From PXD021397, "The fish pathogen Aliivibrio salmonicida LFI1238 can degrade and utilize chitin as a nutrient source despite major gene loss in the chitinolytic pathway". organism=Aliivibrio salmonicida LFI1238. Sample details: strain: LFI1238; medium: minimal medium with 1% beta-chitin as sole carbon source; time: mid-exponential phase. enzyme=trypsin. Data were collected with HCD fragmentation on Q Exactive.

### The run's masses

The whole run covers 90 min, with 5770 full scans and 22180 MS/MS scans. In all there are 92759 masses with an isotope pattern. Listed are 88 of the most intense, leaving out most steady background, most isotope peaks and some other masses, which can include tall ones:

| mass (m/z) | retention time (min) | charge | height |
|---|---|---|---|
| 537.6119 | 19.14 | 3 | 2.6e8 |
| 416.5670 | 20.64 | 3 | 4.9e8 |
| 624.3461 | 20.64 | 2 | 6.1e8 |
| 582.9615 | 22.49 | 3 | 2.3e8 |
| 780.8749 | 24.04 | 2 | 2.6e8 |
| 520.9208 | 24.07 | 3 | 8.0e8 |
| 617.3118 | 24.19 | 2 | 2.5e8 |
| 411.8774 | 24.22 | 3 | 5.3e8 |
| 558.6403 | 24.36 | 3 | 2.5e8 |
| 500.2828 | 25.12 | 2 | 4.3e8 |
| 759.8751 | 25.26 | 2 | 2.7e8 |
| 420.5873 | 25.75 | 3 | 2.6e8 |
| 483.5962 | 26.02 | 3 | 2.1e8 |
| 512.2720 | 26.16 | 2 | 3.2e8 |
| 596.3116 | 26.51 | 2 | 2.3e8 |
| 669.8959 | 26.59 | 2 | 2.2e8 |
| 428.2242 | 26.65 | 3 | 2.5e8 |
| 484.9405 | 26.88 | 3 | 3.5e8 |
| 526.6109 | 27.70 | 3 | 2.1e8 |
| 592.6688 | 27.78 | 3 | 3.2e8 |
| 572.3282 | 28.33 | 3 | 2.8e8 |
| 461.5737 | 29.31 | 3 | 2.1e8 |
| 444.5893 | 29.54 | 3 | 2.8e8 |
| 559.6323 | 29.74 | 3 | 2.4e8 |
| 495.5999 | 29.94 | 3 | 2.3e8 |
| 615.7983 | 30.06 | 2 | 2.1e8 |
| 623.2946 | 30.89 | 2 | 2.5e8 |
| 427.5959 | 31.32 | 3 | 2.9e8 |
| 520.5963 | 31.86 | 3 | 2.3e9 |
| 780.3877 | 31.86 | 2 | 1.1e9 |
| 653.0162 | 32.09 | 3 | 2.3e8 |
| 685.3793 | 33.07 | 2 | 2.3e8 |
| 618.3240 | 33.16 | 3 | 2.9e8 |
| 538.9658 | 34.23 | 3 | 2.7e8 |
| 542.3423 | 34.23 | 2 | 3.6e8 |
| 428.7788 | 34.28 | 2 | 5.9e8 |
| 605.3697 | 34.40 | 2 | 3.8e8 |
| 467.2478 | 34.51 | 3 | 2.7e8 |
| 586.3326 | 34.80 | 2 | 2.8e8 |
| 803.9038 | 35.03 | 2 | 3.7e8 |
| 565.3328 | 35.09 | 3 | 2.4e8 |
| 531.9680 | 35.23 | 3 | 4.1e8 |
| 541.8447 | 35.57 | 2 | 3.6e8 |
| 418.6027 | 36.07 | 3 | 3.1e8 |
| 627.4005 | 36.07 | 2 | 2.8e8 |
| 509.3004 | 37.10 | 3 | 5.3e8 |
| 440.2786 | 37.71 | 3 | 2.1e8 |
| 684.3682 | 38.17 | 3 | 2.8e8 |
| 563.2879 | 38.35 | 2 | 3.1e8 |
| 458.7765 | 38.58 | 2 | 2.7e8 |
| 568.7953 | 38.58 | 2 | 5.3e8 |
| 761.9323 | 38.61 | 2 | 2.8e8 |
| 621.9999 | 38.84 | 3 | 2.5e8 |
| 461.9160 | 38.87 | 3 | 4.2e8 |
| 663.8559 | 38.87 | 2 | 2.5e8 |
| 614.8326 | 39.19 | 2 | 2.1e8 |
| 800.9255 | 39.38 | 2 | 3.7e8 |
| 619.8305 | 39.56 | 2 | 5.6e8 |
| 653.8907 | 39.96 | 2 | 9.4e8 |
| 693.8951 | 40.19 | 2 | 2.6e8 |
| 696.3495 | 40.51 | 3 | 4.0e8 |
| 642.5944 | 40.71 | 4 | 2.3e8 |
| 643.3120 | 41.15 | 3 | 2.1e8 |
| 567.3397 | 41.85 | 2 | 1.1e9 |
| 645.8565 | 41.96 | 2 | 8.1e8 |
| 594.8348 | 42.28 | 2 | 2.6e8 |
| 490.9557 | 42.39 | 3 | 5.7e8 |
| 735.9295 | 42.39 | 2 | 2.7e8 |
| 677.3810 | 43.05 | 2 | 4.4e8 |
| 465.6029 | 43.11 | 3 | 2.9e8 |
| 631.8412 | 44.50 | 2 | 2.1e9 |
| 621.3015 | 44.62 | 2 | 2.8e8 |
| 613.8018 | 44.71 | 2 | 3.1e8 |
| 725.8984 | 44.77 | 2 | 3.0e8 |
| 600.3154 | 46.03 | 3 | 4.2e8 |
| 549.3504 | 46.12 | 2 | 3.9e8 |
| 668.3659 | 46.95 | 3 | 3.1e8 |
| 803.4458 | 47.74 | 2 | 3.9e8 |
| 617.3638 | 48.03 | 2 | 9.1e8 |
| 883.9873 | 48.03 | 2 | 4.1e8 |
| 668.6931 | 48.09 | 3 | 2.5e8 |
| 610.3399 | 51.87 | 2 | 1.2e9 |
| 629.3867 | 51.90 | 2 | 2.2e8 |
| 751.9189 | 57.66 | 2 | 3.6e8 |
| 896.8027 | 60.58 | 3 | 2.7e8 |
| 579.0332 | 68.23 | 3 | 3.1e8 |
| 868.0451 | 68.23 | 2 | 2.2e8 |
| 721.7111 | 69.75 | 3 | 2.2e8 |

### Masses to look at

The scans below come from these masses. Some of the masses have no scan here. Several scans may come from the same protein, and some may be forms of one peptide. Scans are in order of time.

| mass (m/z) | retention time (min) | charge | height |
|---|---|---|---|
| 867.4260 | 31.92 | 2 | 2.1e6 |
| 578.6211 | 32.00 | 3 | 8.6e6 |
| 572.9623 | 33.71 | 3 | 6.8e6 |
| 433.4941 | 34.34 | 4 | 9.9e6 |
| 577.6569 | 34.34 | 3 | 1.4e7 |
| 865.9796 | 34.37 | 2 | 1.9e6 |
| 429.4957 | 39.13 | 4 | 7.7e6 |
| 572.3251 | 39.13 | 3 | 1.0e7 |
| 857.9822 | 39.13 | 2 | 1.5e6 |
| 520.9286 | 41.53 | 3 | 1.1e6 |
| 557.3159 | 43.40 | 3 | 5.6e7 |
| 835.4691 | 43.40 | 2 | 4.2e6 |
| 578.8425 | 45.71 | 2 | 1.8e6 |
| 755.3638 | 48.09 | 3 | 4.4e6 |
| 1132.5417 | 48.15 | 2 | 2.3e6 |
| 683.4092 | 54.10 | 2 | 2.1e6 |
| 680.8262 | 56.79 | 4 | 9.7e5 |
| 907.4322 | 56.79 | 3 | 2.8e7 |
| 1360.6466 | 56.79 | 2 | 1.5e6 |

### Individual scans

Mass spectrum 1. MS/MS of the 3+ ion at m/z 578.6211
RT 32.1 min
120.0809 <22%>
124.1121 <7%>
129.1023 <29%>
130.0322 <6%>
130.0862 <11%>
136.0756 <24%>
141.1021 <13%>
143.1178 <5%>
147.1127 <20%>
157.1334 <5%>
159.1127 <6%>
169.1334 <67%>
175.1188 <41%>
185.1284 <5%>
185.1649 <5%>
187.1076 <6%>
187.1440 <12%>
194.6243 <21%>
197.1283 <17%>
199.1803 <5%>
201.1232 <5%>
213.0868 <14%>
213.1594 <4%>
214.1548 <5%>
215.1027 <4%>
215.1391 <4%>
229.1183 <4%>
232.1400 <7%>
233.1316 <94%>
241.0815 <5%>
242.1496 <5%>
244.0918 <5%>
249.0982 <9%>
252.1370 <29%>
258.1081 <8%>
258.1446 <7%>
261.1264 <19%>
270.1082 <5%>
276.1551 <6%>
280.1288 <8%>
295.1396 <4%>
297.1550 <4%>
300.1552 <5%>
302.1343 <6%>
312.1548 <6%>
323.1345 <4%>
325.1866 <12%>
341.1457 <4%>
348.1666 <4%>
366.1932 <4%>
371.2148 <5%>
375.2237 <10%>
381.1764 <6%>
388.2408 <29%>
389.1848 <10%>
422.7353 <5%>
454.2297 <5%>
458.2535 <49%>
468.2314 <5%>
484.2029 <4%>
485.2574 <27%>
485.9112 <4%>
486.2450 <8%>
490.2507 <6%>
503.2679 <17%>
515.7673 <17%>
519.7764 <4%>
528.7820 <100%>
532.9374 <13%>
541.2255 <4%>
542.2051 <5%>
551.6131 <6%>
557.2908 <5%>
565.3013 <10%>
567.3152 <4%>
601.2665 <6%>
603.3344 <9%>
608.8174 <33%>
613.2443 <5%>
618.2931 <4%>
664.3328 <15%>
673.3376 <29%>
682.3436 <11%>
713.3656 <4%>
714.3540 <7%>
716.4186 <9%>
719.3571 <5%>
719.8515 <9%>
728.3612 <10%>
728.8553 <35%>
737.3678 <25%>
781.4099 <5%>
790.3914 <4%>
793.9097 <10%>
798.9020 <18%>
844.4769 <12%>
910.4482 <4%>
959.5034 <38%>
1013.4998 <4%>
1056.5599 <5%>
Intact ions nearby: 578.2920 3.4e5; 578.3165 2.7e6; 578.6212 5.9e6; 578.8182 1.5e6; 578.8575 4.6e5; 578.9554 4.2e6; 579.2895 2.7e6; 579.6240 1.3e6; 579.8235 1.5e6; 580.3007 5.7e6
Best hit: M(ox)LQESVDALLDN(deam)GRR [almost certain]
Source protein: DNA-directed RNA polymerase subunit beta' (rpoC, B6ENR2)
Labelled peaks:
175.1188  y1
388.2408  y3
194.6243  y3^2+
503.2679  y4
252.1370  y4^2+
618.2931  y5
366.1932  y6^2+
422.7353  y7^2+
458.2535  y8^2+
515.7673  y9^2+
565.3013  y10^2+
608.8174  y11^2+
673.3376  y12^2+
737.3678  y13^2+
793.9097  y14^2+
261.1264  b2
389.1848  b3
371.2148  y3-17
485.2574  y4-18
486.2450  y4-17
601.2665  y5-17
713.3656  y6-18
714.3540  y6-17
1013.4998  y9-17
664.3328  y12-18^2+
728.3612  y13-18^2+
728.8553  y13-17^2+
197.1283  b2-64
325.1866  b3-64
454.2297  b4-64
233.1316  a2
557.2908  prec-64^3+
157.1334  int(AL-28)
159.1127  int(SV-28)
185.1284  int(AL)
187.1076  int(SV)
201.1232  int(LD-28)
214.1548  int(LQ-28)
215.1027  int(VD)
229.1183  int(LD)
242.1496  int(LQ)
258.1081  int(QE)
300.1552  int(DAL)
302.1343  int(SVD)

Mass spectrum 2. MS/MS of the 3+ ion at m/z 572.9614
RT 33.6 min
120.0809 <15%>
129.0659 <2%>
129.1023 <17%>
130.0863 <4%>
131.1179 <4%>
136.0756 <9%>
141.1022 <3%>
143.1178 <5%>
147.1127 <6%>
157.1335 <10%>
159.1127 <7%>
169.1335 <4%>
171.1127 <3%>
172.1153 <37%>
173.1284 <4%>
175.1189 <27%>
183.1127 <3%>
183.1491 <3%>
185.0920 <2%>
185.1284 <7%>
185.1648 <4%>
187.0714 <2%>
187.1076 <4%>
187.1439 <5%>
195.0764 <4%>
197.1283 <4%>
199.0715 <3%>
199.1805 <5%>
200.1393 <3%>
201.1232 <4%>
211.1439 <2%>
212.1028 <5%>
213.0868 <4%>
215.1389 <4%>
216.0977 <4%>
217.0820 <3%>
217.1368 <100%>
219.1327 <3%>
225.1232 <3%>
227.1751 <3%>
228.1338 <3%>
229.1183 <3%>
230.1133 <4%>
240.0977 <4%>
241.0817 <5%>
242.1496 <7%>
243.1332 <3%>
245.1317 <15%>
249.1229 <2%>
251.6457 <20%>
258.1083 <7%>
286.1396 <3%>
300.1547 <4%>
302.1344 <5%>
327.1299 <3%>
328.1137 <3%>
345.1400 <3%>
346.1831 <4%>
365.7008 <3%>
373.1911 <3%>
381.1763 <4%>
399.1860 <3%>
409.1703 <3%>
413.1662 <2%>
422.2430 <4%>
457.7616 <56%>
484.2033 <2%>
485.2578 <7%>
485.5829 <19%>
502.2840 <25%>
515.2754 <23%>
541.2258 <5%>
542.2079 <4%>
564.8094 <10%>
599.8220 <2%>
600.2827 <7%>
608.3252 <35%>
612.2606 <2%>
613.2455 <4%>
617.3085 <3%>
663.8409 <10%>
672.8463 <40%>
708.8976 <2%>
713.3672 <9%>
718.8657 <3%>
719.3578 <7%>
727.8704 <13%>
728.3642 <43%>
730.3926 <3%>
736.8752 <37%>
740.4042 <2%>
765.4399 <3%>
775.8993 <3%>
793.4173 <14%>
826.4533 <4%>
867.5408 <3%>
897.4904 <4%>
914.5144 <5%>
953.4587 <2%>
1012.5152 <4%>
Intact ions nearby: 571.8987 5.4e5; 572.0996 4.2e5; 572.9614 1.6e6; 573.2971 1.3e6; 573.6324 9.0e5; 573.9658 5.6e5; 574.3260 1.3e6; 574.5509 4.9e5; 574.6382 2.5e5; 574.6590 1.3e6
Best hit: MLQESVDALLDNGRR [almost certain]
Source protein: DNA-directed RNA polymerase subunit beta' (rpoC, B6ENR2)
Labelled peaks:
175.1189  y1
502.2840  y4
251.6457  y4^2+
617.3085  y5
730.3926  y6
365.7008  y6^2+
422.2430  y7^2+
914.5144  y8
457.7616  y8^2+
515.2754  y9^2+
564.8094  y10^2+
608.3252  y11^2+
672.8463  y12^2+
736.8752  y13^2+
793.4173  y14^2+
245.1317  b2
373.1911  b3
485.2578  y4-17
243.1332  y4-17^2+
600.2827  y5-17
300.1547  y5-18^2+
713.3672  y6-17
826.4533  y7-17
897.4904  y8-17
1012.5152  y9-17
663.8409  y12-18^2+
727.8704  y13-18^2+
728.3642  y13-17^2+
217.1368  a2
157.1335  int(AL-28)
159.1127  int(SV-28)
185.1284  int(AL)
187.0714  int(DA)
187.1076  int(SV)
199.0715  int(ES-18)
199.1805  int(LL-28)
201.1232  int(LD-28)
217.0820  int(ES)
227.1751  int(LL)
229.1183  int(LD)
230.1133  int(QE-28)
240.0977  int(QE-18)
242.1496  int(LQ)
258.1083  int(QE)
286.1396  int(VDA)
302.1344  int(SVD)
327.1299  int(QES-18)
345.1400  int(QES)

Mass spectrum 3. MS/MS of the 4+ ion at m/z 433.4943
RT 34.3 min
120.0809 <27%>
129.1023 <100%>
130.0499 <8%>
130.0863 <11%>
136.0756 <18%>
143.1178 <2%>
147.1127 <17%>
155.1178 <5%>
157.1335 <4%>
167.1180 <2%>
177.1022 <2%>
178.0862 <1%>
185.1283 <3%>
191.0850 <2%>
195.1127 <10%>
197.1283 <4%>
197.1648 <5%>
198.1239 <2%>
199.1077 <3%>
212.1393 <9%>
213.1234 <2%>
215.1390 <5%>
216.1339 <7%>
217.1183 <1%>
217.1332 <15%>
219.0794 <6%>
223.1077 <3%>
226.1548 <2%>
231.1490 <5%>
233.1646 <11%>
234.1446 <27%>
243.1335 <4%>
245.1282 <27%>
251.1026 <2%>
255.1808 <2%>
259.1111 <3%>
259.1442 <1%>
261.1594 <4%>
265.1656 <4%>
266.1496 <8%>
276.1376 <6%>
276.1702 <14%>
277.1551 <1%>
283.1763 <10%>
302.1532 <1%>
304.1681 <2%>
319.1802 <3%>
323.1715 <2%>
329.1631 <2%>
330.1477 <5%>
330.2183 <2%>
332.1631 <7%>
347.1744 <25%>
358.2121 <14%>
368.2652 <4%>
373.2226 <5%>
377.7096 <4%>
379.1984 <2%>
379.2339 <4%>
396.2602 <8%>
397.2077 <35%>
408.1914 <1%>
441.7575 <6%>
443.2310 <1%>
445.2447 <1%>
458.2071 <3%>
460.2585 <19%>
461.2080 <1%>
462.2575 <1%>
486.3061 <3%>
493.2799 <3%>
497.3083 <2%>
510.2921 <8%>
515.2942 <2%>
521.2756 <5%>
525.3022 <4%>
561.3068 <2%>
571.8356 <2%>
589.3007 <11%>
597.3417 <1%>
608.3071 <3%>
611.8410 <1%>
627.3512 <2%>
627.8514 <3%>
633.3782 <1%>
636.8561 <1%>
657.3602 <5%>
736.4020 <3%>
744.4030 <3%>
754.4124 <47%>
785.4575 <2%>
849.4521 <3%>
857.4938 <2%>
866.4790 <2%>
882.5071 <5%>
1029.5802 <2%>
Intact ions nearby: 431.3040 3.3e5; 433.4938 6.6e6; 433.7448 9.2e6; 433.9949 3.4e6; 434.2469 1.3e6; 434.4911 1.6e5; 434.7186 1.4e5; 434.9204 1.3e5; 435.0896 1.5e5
Best hit: KM(ox)ALELFKPFIYSK [almost certain]
Source protein: DNA-directed RNA polymerase subunit beta' (rpoC, B6ENR2)
Labelled peaks:
147.1127  y1
234.1446  y2
397.2077  y3
199.1077  y3^2+
510.2921  y4
657.3602  y5
754.4124  y6
377.7096  y6^2+
882.5071  y7
441.7575  y7^2+
1029.5802  y8
515.2942  y8^2+
571.8356  y9^2+
276.1376  b2
347.1744  b3
460.2585  b4
589.3007  b5
849.4521  b7
129.1023  y1-18
130.0863  y1-17
216.1339  y2-18
217.1183  y2-17
379.1984  y3-18
736.4020  y6-18
627.3512  y10-18^2+
212.1393  b2-64
259.1111  b2-17
283.1763  b3-64
329.1631  b3-18
330.1477  b3-17
396.2602  b4-64
443.2310  b4-17
525.3022  b5-64
785.4575  b7-64
319.1802  a3
561.3068  a5
157.1335  int(AL-28)
185.1283  int(AL)
191.0850  int(M(ox)A-28)
215.1390  int(LE-28)
217.1332  int(PF-28)
219.0794  int(M(ox)A)
223.1077  int(YS-28)
226.1548  int(KP)
233.1646  int(LF-28)
243.1335  int(LE)
245.1282  int(PF)
251.1026  int(YS)
261.1594  int(LF)
276.1702  int(FK)
277.1551  int(IY)
332.1631  int(M(ox)AL)
358.2121  int(PFI)
373.2226  int(FKP)
461.2080  int(M(ox)ALE)
486.3061  int(LFKP)
521.2756  int(PFIY)
608.3071  int(PFIYS)
120.0809  immonium F
136.0756  immonium Y
627.8514  y10-18^2+ iso1

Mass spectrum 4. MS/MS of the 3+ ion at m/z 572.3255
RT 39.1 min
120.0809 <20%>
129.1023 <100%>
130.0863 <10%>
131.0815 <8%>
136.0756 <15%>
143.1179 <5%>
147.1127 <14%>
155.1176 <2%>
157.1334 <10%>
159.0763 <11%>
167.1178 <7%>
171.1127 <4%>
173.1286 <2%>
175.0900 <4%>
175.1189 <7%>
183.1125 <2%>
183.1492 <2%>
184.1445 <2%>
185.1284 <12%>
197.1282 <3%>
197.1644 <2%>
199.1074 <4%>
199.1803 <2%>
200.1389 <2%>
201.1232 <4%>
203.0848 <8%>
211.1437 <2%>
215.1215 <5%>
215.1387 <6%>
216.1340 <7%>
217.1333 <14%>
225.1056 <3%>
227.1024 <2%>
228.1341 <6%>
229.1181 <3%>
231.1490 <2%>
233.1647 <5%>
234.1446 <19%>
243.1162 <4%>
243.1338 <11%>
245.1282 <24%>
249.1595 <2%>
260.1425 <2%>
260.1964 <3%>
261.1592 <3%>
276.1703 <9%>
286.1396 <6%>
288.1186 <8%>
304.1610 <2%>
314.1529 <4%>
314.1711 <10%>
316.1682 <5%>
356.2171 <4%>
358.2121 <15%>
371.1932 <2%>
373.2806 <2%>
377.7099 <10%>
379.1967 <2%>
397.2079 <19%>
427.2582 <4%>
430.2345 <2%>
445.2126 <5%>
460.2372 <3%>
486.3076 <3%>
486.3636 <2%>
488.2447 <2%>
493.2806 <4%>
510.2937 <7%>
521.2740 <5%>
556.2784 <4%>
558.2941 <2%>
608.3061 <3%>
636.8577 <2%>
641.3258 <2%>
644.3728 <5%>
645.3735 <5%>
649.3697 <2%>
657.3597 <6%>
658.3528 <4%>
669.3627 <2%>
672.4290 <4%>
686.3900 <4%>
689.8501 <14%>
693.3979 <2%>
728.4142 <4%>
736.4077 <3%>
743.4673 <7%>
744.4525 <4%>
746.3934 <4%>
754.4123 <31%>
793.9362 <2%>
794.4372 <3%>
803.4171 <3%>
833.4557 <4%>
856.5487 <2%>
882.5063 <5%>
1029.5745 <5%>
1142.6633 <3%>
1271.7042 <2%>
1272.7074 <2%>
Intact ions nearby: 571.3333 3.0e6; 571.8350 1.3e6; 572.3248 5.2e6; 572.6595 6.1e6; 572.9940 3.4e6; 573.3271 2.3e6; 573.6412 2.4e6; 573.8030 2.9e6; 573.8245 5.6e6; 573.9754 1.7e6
Relative to scan 3, the neutral mass is about 15.99 Da lighter. The peaks in common include that scan's y3, y3^2+, y4, y5, y6, y6^2+, y7 and y8. Moved by the same mass: scan 3's b2 to 260.1425, b7 to 833.4557.
Best hit: KMALELFKPFIYSK [almost certain]
Source protein: DNA-directed RNA polymerase subunit beta' (rpoC, B6ENR2)
Labelled peaks:
147.1127  y1
234.1446  y2
397.2079  y3
199.1074  y3^2+
510.2937  y4
657.3597  y5
754.4123  y6
377.7099  y6^2+
882.5063  y7
1029.5745  y8
1142.6633  y9
1271.7042  y10
728.4142  y12^2+
793.9362  y13^2+
260.1425  b2
686.3900  b6
833.4557  b7
129.1023  y1-18
130.0863  y1-17
216.1340  y2-18
379.1967  y3-18
736.4077  y6-18
243.1162  b2-17
314.1529  b3-17
556.2784  b5-17
669.3627  b6-17
314.1711  int(ALE)
316.1682  int(MAL)
356.2171  int(LEL)
358.2121  int(PFI)
427.2582  int(ALEL)
445.2126  int(MALE)
486.3076  int(LFKP)
521.2740  int(PFIY)
608.3061  int(PFIYS)
120.0809  immonium F
136.0756  immonium Y
794.4372  y13^2+ iso1
1272.7074  y10 iso1

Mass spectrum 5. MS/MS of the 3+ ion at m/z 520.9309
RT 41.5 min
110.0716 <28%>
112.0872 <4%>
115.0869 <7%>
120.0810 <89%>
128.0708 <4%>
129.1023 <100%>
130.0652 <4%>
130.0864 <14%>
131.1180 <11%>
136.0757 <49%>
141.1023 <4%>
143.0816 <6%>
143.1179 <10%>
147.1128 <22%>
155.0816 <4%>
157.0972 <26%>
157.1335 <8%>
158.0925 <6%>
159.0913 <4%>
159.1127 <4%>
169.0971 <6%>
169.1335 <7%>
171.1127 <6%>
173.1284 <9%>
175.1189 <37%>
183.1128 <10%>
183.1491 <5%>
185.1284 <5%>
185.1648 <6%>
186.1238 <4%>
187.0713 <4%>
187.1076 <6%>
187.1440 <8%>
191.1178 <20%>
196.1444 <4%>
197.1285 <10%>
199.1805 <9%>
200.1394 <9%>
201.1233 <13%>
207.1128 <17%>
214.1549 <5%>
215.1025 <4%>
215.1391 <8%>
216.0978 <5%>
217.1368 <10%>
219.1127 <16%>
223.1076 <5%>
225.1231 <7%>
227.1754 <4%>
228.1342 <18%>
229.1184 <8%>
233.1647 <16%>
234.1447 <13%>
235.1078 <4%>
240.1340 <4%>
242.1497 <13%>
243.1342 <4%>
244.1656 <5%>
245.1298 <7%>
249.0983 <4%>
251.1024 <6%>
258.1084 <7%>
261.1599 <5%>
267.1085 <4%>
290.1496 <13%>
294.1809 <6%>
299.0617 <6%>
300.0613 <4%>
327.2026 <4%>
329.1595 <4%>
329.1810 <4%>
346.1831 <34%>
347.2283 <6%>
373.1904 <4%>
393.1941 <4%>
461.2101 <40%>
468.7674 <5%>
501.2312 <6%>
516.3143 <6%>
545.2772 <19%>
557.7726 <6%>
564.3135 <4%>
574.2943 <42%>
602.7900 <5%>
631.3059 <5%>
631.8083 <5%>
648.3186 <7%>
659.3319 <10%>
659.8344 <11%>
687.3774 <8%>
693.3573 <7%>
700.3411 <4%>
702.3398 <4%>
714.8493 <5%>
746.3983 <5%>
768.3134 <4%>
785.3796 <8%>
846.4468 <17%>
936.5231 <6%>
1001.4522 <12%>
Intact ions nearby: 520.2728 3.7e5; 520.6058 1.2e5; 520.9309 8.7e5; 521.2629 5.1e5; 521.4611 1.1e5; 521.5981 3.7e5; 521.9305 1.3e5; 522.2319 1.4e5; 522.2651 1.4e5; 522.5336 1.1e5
Compared with scan 2, the neutral mass is about 156.09 Da lighter. The peaks in common include that scan's b2, b3 and y1. Moved by the same mass: scan 2's y4 to 346.1831 (y3 here), y5 to 461.2101 (y4 here), y6 to 574.2943 (y5 here).
Best hit: MLQESVDALLDNGR [highly likely]
Source protein: DNA-directed RNA polymerase subunit beta' (rpoC, B6ENR2)
Labelled peaks:
175.1189  y1
346.1831  y3
461.2101  y4
574.2943  y5
687.3774  y6
245.1298  b2
373.1904  b3
158.0925  y1-17
329.1595  y3-17
217.1368  a2
112.0872  immonium R-17
Probable second peptide in the scan: GVAAFLSEHADDLSK (3+), giving y1 147.1128, b2 157.0972, b3 228.1342, y2 234.1447, y3 347.2283, y6 648.3186, y7 785.3796, y9 1001.4522

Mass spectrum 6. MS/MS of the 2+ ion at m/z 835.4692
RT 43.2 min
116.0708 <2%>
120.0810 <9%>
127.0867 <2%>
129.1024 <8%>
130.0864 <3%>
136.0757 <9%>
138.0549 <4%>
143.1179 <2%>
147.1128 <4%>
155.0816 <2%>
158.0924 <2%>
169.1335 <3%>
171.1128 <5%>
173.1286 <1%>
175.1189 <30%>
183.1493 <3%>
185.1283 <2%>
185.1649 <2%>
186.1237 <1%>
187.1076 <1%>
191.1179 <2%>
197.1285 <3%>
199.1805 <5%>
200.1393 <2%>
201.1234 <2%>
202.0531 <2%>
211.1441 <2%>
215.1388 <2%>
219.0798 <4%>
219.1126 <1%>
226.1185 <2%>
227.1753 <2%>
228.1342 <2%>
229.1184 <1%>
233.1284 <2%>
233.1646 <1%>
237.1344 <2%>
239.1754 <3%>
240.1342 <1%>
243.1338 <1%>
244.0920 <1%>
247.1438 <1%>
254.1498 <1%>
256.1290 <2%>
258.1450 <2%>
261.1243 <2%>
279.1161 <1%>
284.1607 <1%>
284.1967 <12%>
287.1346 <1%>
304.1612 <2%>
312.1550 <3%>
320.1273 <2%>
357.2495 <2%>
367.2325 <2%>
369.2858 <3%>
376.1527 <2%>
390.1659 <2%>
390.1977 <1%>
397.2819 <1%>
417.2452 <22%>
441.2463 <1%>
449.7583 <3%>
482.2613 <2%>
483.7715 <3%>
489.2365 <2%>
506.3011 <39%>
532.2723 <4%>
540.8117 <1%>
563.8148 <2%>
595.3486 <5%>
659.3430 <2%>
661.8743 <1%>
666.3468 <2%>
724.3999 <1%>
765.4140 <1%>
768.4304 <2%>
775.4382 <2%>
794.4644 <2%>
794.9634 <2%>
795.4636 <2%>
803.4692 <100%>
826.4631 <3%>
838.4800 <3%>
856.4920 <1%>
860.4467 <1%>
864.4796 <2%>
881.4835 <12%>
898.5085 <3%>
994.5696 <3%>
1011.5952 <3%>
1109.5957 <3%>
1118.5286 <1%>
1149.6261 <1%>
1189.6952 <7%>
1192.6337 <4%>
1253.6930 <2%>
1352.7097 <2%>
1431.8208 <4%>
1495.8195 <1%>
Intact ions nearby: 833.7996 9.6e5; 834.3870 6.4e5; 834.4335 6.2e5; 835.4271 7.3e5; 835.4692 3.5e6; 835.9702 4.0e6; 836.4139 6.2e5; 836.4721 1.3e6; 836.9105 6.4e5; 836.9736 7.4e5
Best hit: IGLLM(ox)DIPLRDIER [almost certain]
Source protein: DNA-directed RNA polymerase subunit beta' (rpoC, B6ENR2)
Labelled peaks:
175.1189  y1
304.1612  y2
417.2452  y3
532.2723  y4
898.5085  y7
449.7583  y7^2+
1011.5952  y8
506.3011  y8^2+
563.8148  y9^2+
171.1128  b2
284.1967  b3
397.2819  b4
659.3430  b6
1253.6930  b11
1495.8195  b13
158.0924  y1-17
287.1346  y2-17
881.4835  y7-17
441.2463  y7-17^2+
994.5696  y8-17
1109.5957  y9-17
595.3486  b6-64
1189.6952  b11-64
1431.8208  b13-64
143.1179  a2
369.2858  a4
803.4692  prec-64^2+
826.4631  prec-18^2+
376.1527  int(LM(ox)D)
489.2365  int(LLM(ox)D)
724.3999  int(PLRDIE)

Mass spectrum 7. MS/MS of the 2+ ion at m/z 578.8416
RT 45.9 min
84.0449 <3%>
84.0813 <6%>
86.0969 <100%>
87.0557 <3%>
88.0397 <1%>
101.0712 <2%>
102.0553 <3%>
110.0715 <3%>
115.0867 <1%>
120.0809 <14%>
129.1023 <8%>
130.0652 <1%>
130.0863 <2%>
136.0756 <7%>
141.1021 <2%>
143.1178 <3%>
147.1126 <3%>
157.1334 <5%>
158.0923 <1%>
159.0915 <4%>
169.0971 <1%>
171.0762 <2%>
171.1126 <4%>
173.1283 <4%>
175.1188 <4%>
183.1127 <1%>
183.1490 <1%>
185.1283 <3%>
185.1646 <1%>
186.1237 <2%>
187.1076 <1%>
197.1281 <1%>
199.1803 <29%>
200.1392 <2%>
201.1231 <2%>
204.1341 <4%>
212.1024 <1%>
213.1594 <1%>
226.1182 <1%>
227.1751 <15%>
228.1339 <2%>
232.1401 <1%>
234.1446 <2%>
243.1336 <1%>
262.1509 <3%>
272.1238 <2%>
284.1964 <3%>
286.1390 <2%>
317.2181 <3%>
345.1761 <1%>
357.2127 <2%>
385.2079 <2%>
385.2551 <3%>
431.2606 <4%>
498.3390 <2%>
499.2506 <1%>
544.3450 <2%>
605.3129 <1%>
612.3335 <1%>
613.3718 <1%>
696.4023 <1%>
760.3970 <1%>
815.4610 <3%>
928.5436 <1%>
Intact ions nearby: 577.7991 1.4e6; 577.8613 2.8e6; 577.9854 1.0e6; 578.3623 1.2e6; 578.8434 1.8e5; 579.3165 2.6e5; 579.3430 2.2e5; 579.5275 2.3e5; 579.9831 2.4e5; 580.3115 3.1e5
Against scan 6, this peptide measures about 513.26 Da lighter. Shared peaks include scan 6's b2, b3 and y1. Moved by the same mass: that scan's y7 to 385.2551 (y3 here), y8 to 498.3390 (y4 here).
Best hit: IGLLM(ox)DIPLR [almost certain]
Source protein: DNA-directed RNA polymerase subunit beta' (rpoC, B6ENR2)
Labelled peaks:
175.1188  y1
385.2551  y3
498.3390  y4
613.3718  y5
760.3970  y6
171.1126  b2
284.1964  b3
158.0923  y1-17
696.4023  y6-64
143.1178  a2
199.1803  int(LL-28)
227.1751  int(LL)
86.0969  immonium L/I
88.0397  immonium D

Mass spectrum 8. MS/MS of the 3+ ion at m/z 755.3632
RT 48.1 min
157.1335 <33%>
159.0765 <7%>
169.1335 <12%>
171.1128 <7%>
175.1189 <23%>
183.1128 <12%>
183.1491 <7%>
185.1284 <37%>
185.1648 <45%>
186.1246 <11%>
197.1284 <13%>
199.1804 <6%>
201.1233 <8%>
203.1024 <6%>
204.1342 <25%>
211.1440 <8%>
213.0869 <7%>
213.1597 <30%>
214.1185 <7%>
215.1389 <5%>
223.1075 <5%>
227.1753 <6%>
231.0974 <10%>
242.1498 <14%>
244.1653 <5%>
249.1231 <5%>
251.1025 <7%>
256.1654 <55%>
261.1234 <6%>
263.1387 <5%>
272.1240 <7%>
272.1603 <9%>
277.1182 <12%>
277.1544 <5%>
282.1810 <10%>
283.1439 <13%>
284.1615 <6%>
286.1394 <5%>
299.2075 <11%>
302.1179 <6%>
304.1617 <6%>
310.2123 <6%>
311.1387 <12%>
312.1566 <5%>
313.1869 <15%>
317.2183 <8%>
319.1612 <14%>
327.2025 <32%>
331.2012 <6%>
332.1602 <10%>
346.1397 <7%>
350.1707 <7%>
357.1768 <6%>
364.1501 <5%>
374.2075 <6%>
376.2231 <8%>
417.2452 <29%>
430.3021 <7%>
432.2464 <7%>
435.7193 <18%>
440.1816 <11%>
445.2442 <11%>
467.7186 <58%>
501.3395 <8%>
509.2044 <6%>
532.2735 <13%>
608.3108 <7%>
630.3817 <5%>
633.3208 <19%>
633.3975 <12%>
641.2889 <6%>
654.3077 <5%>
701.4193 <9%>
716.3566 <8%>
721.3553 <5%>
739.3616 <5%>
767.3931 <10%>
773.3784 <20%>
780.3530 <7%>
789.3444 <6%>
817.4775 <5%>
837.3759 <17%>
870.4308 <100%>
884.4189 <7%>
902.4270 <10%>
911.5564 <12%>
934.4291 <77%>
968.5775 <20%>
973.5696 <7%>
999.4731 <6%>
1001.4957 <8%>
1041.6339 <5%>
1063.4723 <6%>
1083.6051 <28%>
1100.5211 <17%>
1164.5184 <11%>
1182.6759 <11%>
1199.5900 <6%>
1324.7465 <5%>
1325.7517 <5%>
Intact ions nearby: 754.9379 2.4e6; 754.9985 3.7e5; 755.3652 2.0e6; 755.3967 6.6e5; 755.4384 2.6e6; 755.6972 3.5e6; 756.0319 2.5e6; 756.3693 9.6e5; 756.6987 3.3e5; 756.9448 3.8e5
Best hit: VLYFESYVVTEPGM(ox)TDLER [almost certain]
Source protein: DNA-directed RNA polymerase subunit beta' (rpoC, B6ENR2)
Labelled peaks:
175.1189  y1
304.1617  y2
417.2452  y3
532.2735  y4
633.3208  y5
780.3530  y6
837.3759  y7
934.4291  y8
467.7186  y8^2+
1063.4723  y9
1164.5184  y10
213.1597  b2
376.2231  b3
739.3616  b6
902.4270  b7
1001.4957  b8
716.3566  y6-64
773.3784  y7-64
870.4308  y8-64
435.7193  y8-64^2+
999.4731  y9-64
1100.5211  y10-64
1199.5900  y11-64
721.3553  b6-18
884.4189  b7-18
185.1648  a2
302.1179  int(PGM(ox))
332.1602  int(SYV-18)
346.1397  int(FES-18)
350.1707  int(SYV)
364.1501  int(FES)
440.1816  int(YFE)

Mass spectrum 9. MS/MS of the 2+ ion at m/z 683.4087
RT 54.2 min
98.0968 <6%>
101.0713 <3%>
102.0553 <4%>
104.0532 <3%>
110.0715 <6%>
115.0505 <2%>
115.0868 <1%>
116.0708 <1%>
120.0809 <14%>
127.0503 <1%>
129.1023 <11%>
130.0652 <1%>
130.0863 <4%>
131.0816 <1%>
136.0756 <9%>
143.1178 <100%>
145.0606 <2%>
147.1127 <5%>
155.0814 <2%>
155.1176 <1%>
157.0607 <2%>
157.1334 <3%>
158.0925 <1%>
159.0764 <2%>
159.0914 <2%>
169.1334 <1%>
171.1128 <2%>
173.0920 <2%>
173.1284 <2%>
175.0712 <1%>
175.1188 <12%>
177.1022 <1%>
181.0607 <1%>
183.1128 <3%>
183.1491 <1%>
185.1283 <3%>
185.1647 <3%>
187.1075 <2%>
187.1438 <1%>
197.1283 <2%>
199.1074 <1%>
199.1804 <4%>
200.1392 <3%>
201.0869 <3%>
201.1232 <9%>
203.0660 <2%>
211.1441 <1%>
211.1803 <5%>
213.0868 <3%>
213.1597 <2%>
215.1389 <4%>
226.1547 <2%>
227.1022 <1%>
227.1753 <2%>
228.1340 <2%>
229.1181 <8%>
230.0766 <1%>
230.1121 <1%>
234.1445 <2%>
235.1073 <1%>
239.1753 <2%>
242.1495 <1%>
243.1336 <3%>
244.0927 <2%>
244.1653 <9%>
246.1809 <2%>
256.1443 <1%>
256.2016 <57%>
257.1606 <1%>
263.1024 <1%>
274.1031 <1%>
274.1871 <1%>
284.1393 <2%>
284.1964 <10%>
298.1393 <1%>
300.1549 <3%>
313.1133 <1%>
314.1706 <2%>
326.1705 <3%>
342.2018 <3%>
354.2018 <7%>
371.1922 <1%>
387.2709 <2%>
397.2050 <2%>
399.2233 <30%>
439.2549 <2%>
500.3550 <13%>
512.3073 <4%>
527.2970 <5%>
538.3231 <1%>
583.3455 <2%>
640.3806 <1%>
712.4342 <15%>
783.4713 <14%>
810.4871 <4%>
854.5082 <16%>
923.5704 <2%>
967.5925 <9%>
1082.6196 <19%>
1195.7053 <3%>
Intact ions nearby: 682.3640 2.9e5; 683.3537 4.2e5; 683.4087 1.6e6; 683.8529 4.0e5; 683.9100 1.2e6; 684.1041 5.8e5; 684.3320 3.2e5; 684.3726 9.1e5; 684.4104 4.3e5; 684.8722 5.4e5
Best hit: (cam)-LLDLAAPDIIVR [highly likely]
Source protein: DNA-directed RNA polymerase subunit beta' (rpoC, B6ENR2)
Labelled peaks:
175.1188  y1
274.1871  y2
387.2709  y3
500.3550  y4
712.4342  y6
783.4713  y7
854.5082  y8
967.5925  y9
1082.6196  y10
1195.7053  y11
171.1128  b1
284.1964  b2
399.2233  b3
512.3073  b4
583.3455  b5
158.0925  y1-17
257.1606  y2-17
143.1178  a1
256.2016  a2
157.1334  int(LA-28)
185.1283  int(LA)
185.1647  int(IV-28)
199.1804  int(II-28)
201.1232  int(LD-28)
213.0868  int(PD)
213.1597  int(IV)
227.1753  int(II)
229.1181  int(LD)
300.1549  int(DLA)
326.1705  int(PDI)
342.2018  int(LDL)
371.1922  int(DLAA)
397.2050  int(APDI)
439.2549  int(PDII)
538.3231  int(PDIIV)

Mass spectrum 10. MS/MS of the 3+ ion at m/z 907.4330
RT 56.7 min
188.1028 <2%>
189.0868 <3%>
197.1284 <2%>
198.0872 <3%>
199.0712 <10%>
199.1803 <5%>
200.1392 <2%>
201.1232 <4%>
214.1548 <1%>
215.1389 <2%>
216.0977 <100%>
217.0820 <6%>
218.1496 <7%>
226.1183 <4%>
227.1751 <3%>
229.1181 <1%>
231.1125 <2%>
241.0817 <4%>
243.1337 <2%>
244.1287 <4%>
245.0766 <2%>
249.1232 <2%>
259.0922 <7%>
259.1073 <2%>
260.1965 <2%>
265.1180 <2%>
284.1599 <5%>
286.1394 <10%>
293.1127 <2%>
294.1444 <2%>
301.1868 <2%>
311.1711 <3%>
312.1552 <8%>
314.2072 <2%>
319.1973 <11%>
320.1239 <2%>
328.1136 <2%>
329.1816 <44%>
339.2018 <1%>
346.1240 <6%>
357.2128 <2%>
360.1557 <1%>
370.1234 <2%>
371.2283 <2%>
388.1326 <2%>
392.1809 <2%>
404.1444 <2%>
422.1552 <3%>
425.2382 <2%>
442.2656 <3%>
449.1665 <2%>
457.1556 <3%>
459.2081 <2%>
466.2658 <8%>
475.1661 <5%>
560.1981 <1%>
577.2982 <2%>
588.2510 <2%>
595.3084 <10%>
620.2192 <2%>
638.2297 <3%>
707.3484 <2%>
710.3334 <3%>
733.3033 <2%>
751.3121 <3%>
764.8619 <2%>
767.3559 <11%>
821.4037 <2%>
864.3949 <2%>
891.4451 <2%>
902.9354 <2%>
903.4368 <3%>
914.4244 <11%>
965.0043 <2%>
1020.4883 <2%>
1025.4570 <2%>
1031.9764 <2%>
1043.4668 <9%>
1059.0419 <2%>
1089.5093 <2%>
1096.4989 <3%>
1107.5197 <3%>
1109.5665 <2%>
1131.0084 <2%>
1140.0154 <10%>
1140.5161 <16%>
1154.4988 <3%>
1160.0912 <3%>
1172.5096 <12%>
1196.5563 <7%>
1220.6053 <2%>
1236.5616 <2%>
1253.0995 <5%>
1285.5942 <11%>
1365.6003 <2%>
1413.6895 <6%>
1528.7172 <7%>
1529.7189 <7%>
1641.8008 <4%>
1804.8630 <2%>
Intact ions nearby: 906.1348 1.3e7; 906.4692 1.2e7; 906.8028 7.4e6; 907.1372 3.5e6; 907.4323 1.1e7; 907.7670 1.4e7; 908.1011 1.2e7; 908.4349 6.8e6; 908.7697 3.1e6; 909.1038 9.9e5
Best hit: SQLLSEEEYLDKLEEFGDEFTAK [almost certain]
Source protein: DNA-directed RNA polymerase subunit beta' (rpoC, B6ENR2)
Labelled peaks:
218.1496  y2
319.1973  y3
466.2658  y4
595.3084  y5
710.3334  y6
767.3559  y7
914.4244  y8
1043.4668  y9
1172.5096  y10
1285.5942  y11
1413.6895  y12
707.3484  y12^2+
1528.7172  y13
764.8619  y13^2+
1641.8008  y14
821.4037  y14^2+
1804.8630  y15
902.9354  y15^2+
1031.9764  y17^2+
1096.4989  y18^2+
1140.0154  y19^2+
1196.5563  y20^2+
1253.0995  y21^2+
216.0977  b2
329.1816  b3
442.2656  b4
200.1392  y2-18
201.1232  y2-17
577.2982  y5-18
1025.4570  y9-18
1154.4988  y10-18
1131.0084  y19-18^2+
198.0872  b2-18
199.0712  b2-17
311.1711  b3-18
312.1552  b3-17
425.2382  b4-17
188.1028  a2
301.1868  a3
189.0868  int(SE-28)
199.1803  int(LL-28)
215.1389  int(LE-28)
217.0820  int(SE)
227.1751  int(LL)
229.1181  int(LD)
231.1125  int(FT-18)
241.0817  int(EE-18)
243.1337  int(LE)
244.1287  int(DK)
245.0766  int(DE)
249.1232  int(FT)
259.0922  int(EE)
265.1180  int(EY-28)
293.1127  int(EY)
314.2072  int(LLS)
320.1239  int(FGD)
328.1136  int(SEE-18)
346.1240  int(SEE)
357.2128  int(LDK)
370.1234  int(EEE-18)
371.2283  int(KLE)
388.1326  int(EEE)
392.1809  int(YLD)
404.1444  int(EEY-18)
422.1552  int(EEY)
449.1665  int(EFGD)
459.2081  int(LSEE)
475.1661  int(SEEE)
903.4368  y15^2+ iso1
1140.5161  y19^2+ iso1
1529.7189  y13 iso1

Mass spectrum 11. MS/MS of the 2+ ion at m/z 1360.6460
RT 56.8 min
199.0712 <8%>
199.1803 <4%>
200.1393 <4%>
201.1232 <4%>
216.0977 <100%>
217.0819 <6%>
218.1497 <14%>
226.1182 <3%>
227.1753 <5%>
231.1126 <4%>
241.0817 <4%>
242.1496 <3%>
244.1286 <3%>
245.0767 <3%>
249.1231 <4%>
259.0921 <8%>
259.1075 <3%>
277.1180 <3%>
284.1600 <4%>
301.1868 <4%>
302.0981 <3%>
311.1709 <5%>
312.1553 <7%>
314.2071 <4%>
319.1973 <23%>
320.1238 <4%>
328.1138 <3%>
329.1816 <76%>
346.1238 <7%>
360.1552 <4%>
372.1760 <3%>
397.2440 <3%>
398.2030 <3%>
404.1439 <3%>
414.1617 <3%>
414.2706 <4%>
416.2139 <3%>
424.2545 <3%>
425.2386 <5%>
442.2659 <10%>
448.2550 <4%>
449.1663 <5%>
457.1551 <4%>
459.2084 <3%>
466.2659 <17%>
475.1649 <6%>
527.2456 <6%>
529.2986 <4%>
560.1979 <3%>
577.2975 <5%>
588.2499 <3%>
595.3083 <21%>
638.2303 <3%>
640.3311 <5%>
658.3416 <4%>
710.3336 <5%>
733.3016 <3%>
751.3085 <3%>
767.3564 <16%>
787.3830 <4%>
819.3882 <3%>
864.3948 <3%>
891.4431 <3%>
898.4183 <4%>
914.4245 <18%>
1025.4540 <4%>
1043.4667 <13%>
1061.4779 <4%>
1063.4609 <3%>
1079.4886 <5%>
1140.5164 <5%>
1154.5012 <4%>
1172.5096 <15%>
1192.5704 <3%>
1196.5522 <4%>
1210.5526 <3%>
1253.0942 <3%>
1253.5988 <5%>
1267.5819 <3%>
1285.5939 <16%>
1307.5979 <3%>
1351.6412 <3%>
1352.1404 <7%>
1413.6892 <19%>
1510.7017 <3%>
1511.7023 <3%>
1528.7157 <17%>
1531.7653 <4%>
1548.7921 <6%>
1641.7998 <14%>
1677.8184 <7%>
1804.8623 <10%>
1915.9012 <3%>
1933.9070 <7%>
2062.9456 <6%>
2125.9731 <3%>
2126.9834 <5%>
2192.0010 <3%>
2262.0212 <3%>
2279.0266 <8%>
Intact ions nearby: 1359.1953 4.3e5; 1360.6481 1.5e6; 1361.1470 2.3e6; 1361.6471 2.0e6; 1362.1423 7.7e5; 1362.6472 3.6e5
The same neutral mass as scan 10, in a different charge state and at about the same time. Recurring here: that scan's y10, y11, y12, y13, y14, y15, y20^2+ and y21^2+.
Best hit: SQLLSEEEYLDKLEEFGDEFTAK [almost certain]
Source protein: DNA-directed RNA polymerase subunit beta' (rpoC, B6ENR2)
Labelled peaks:
218.1497  y2
319.1973  y3
466.2659  y4
595.3083  y5
710.3336  y6
767.3564  y7
914.4245  y8
1043.4667  y9
1172.5096  y10
1285.5939  y11
1413.6892  y12
1528.7157  y13
1641.7998  y14
1804.8623  y15
1933.9070  y16
2062.9456  y17
2192.0010  y18
2279.0266  y19
1196.5522  y20^2+
1253.0942  y21^2+
216.0977  b2
329.1816  b3
442.2659  b4
529.2986  b5
658.3416  b6
787.3830  b7
1079.4886  b9
1192.5704  b10
1307.5979  b11
1677.8184  b14
2125.9731  b18
200.1393  y2-18
201.1232  y2-17
448.2550  y4-18
577.2975  y5-18
1025.4540  y9-18
1154.5012  y10-18
1267.5819  y11-18
1510.7017  y13-18
1511.7023  y13-17
1915.9012  y16-18
199.0712  b2-17
311.1709  b3-18
312.1553  b3-17
424.2545  b4-18
425.2386  b4-17
640.3311  b6-18
898.4183  b8-18
1061.4779  b9-18
301.1868  a3
414.2706  a4
1351.6412  prec-18^2+
1352.1404  prec-17^2+
199.1803  int(LL-28)
217.0819  int(SE)
227.1753  int(LL)
231.1126  int(FT-18)
241.0817  int(EE-18)
242.1496  int(QL)
244.1286  int(DK)
245.0767  int(DE)
249.1231  int(FT)
259.0921  int(EE)
259.1075  int(EF-18)
277.1180  int(EF)
302.0981  int(GDE)
314.2071  int(LLS)
320.1238  int(FGD)
328.1138  int(SEE-18)
346.1238  int(SEE)
372.1760  int(LEE)
449.1663  int(EFGD)
459.2084  int(LSEE)
475.1649  int(SEEE)
1253.5988  y21^2+ iso1
2126.9834  b18 iso1

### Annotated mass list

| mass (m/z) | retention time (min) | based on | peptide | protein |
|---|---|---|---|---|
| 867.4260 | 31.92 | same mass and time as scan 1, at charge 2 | M(ox)LQESVDALLDN(deam)GRR | rpoC |
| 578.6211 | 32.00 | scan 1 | M(ox)LQESVDALLDN(deam)GRR | rpoC |
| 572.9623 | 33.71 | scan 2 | MLQESVDALLDNGRR | rpoC |
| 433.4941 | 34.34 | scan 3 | KM(ox)ALELFKPFIYSK | rpoC |
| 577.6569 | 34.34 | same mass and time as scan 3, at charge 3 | KM(ox)ALELFKPFIYSK | rpoC |
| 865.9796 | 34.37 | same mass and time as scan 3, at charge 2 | KM(ox)ALELFKPFIYSK | rpoC |
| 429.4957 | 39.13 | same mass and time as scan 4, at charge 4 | KMALELFKPFIYSK | rpoC |
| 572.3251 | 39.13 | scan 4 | KMALELFKPFIYSK | rpoC |
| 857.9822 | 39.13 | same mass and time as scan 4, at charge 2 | KMALELFKPFIYSK | rpoC |
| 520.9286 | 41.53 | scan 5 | MLQESVDALLDNGR | rpoC |
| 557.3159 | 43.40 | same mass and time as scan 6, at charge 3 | IGLLM(ox)DIPLRDIER | rpoC |
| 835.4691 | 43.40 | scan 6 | IGLLM(ox)DIPLRDIER | rpoC |
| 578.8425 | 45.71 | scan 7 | IGLLM(ox)DIPLR | rpoC |
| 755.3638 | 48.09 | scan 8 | VLYFESYVVTEPGM(ox)TDLER | rpoC |
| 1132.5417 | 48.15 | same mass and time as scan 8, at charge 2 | VLYFESYVVTEPGM(ox)TDLER | rpoC |
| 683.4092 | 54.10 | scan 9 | (cam)-LLDLAAPDIIVR | rpoC |
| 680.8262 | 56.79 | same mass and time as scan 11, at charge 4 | SQLLSEEEYLDKLEEFGDEFTAK | rpoC |
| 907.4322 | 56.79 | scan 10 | SQLLSEEEYLDKLEEFGDEFTAK | rpoC |
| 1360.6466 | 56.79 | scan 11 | SQLLSEEEYLDKLEEFGDEFTAK | rpoC |

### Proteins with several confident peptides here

- Scans 1, 2, 3, 4, 5, 6, 7, 8, 9, 10 and 11: 8 peptides of DNA-directed RNA polymerase subunit beta' (rpoC, B6ENR2). These scans cover residues 124-179, 282-293, 298-312 and 371-384 of its 1401 residues.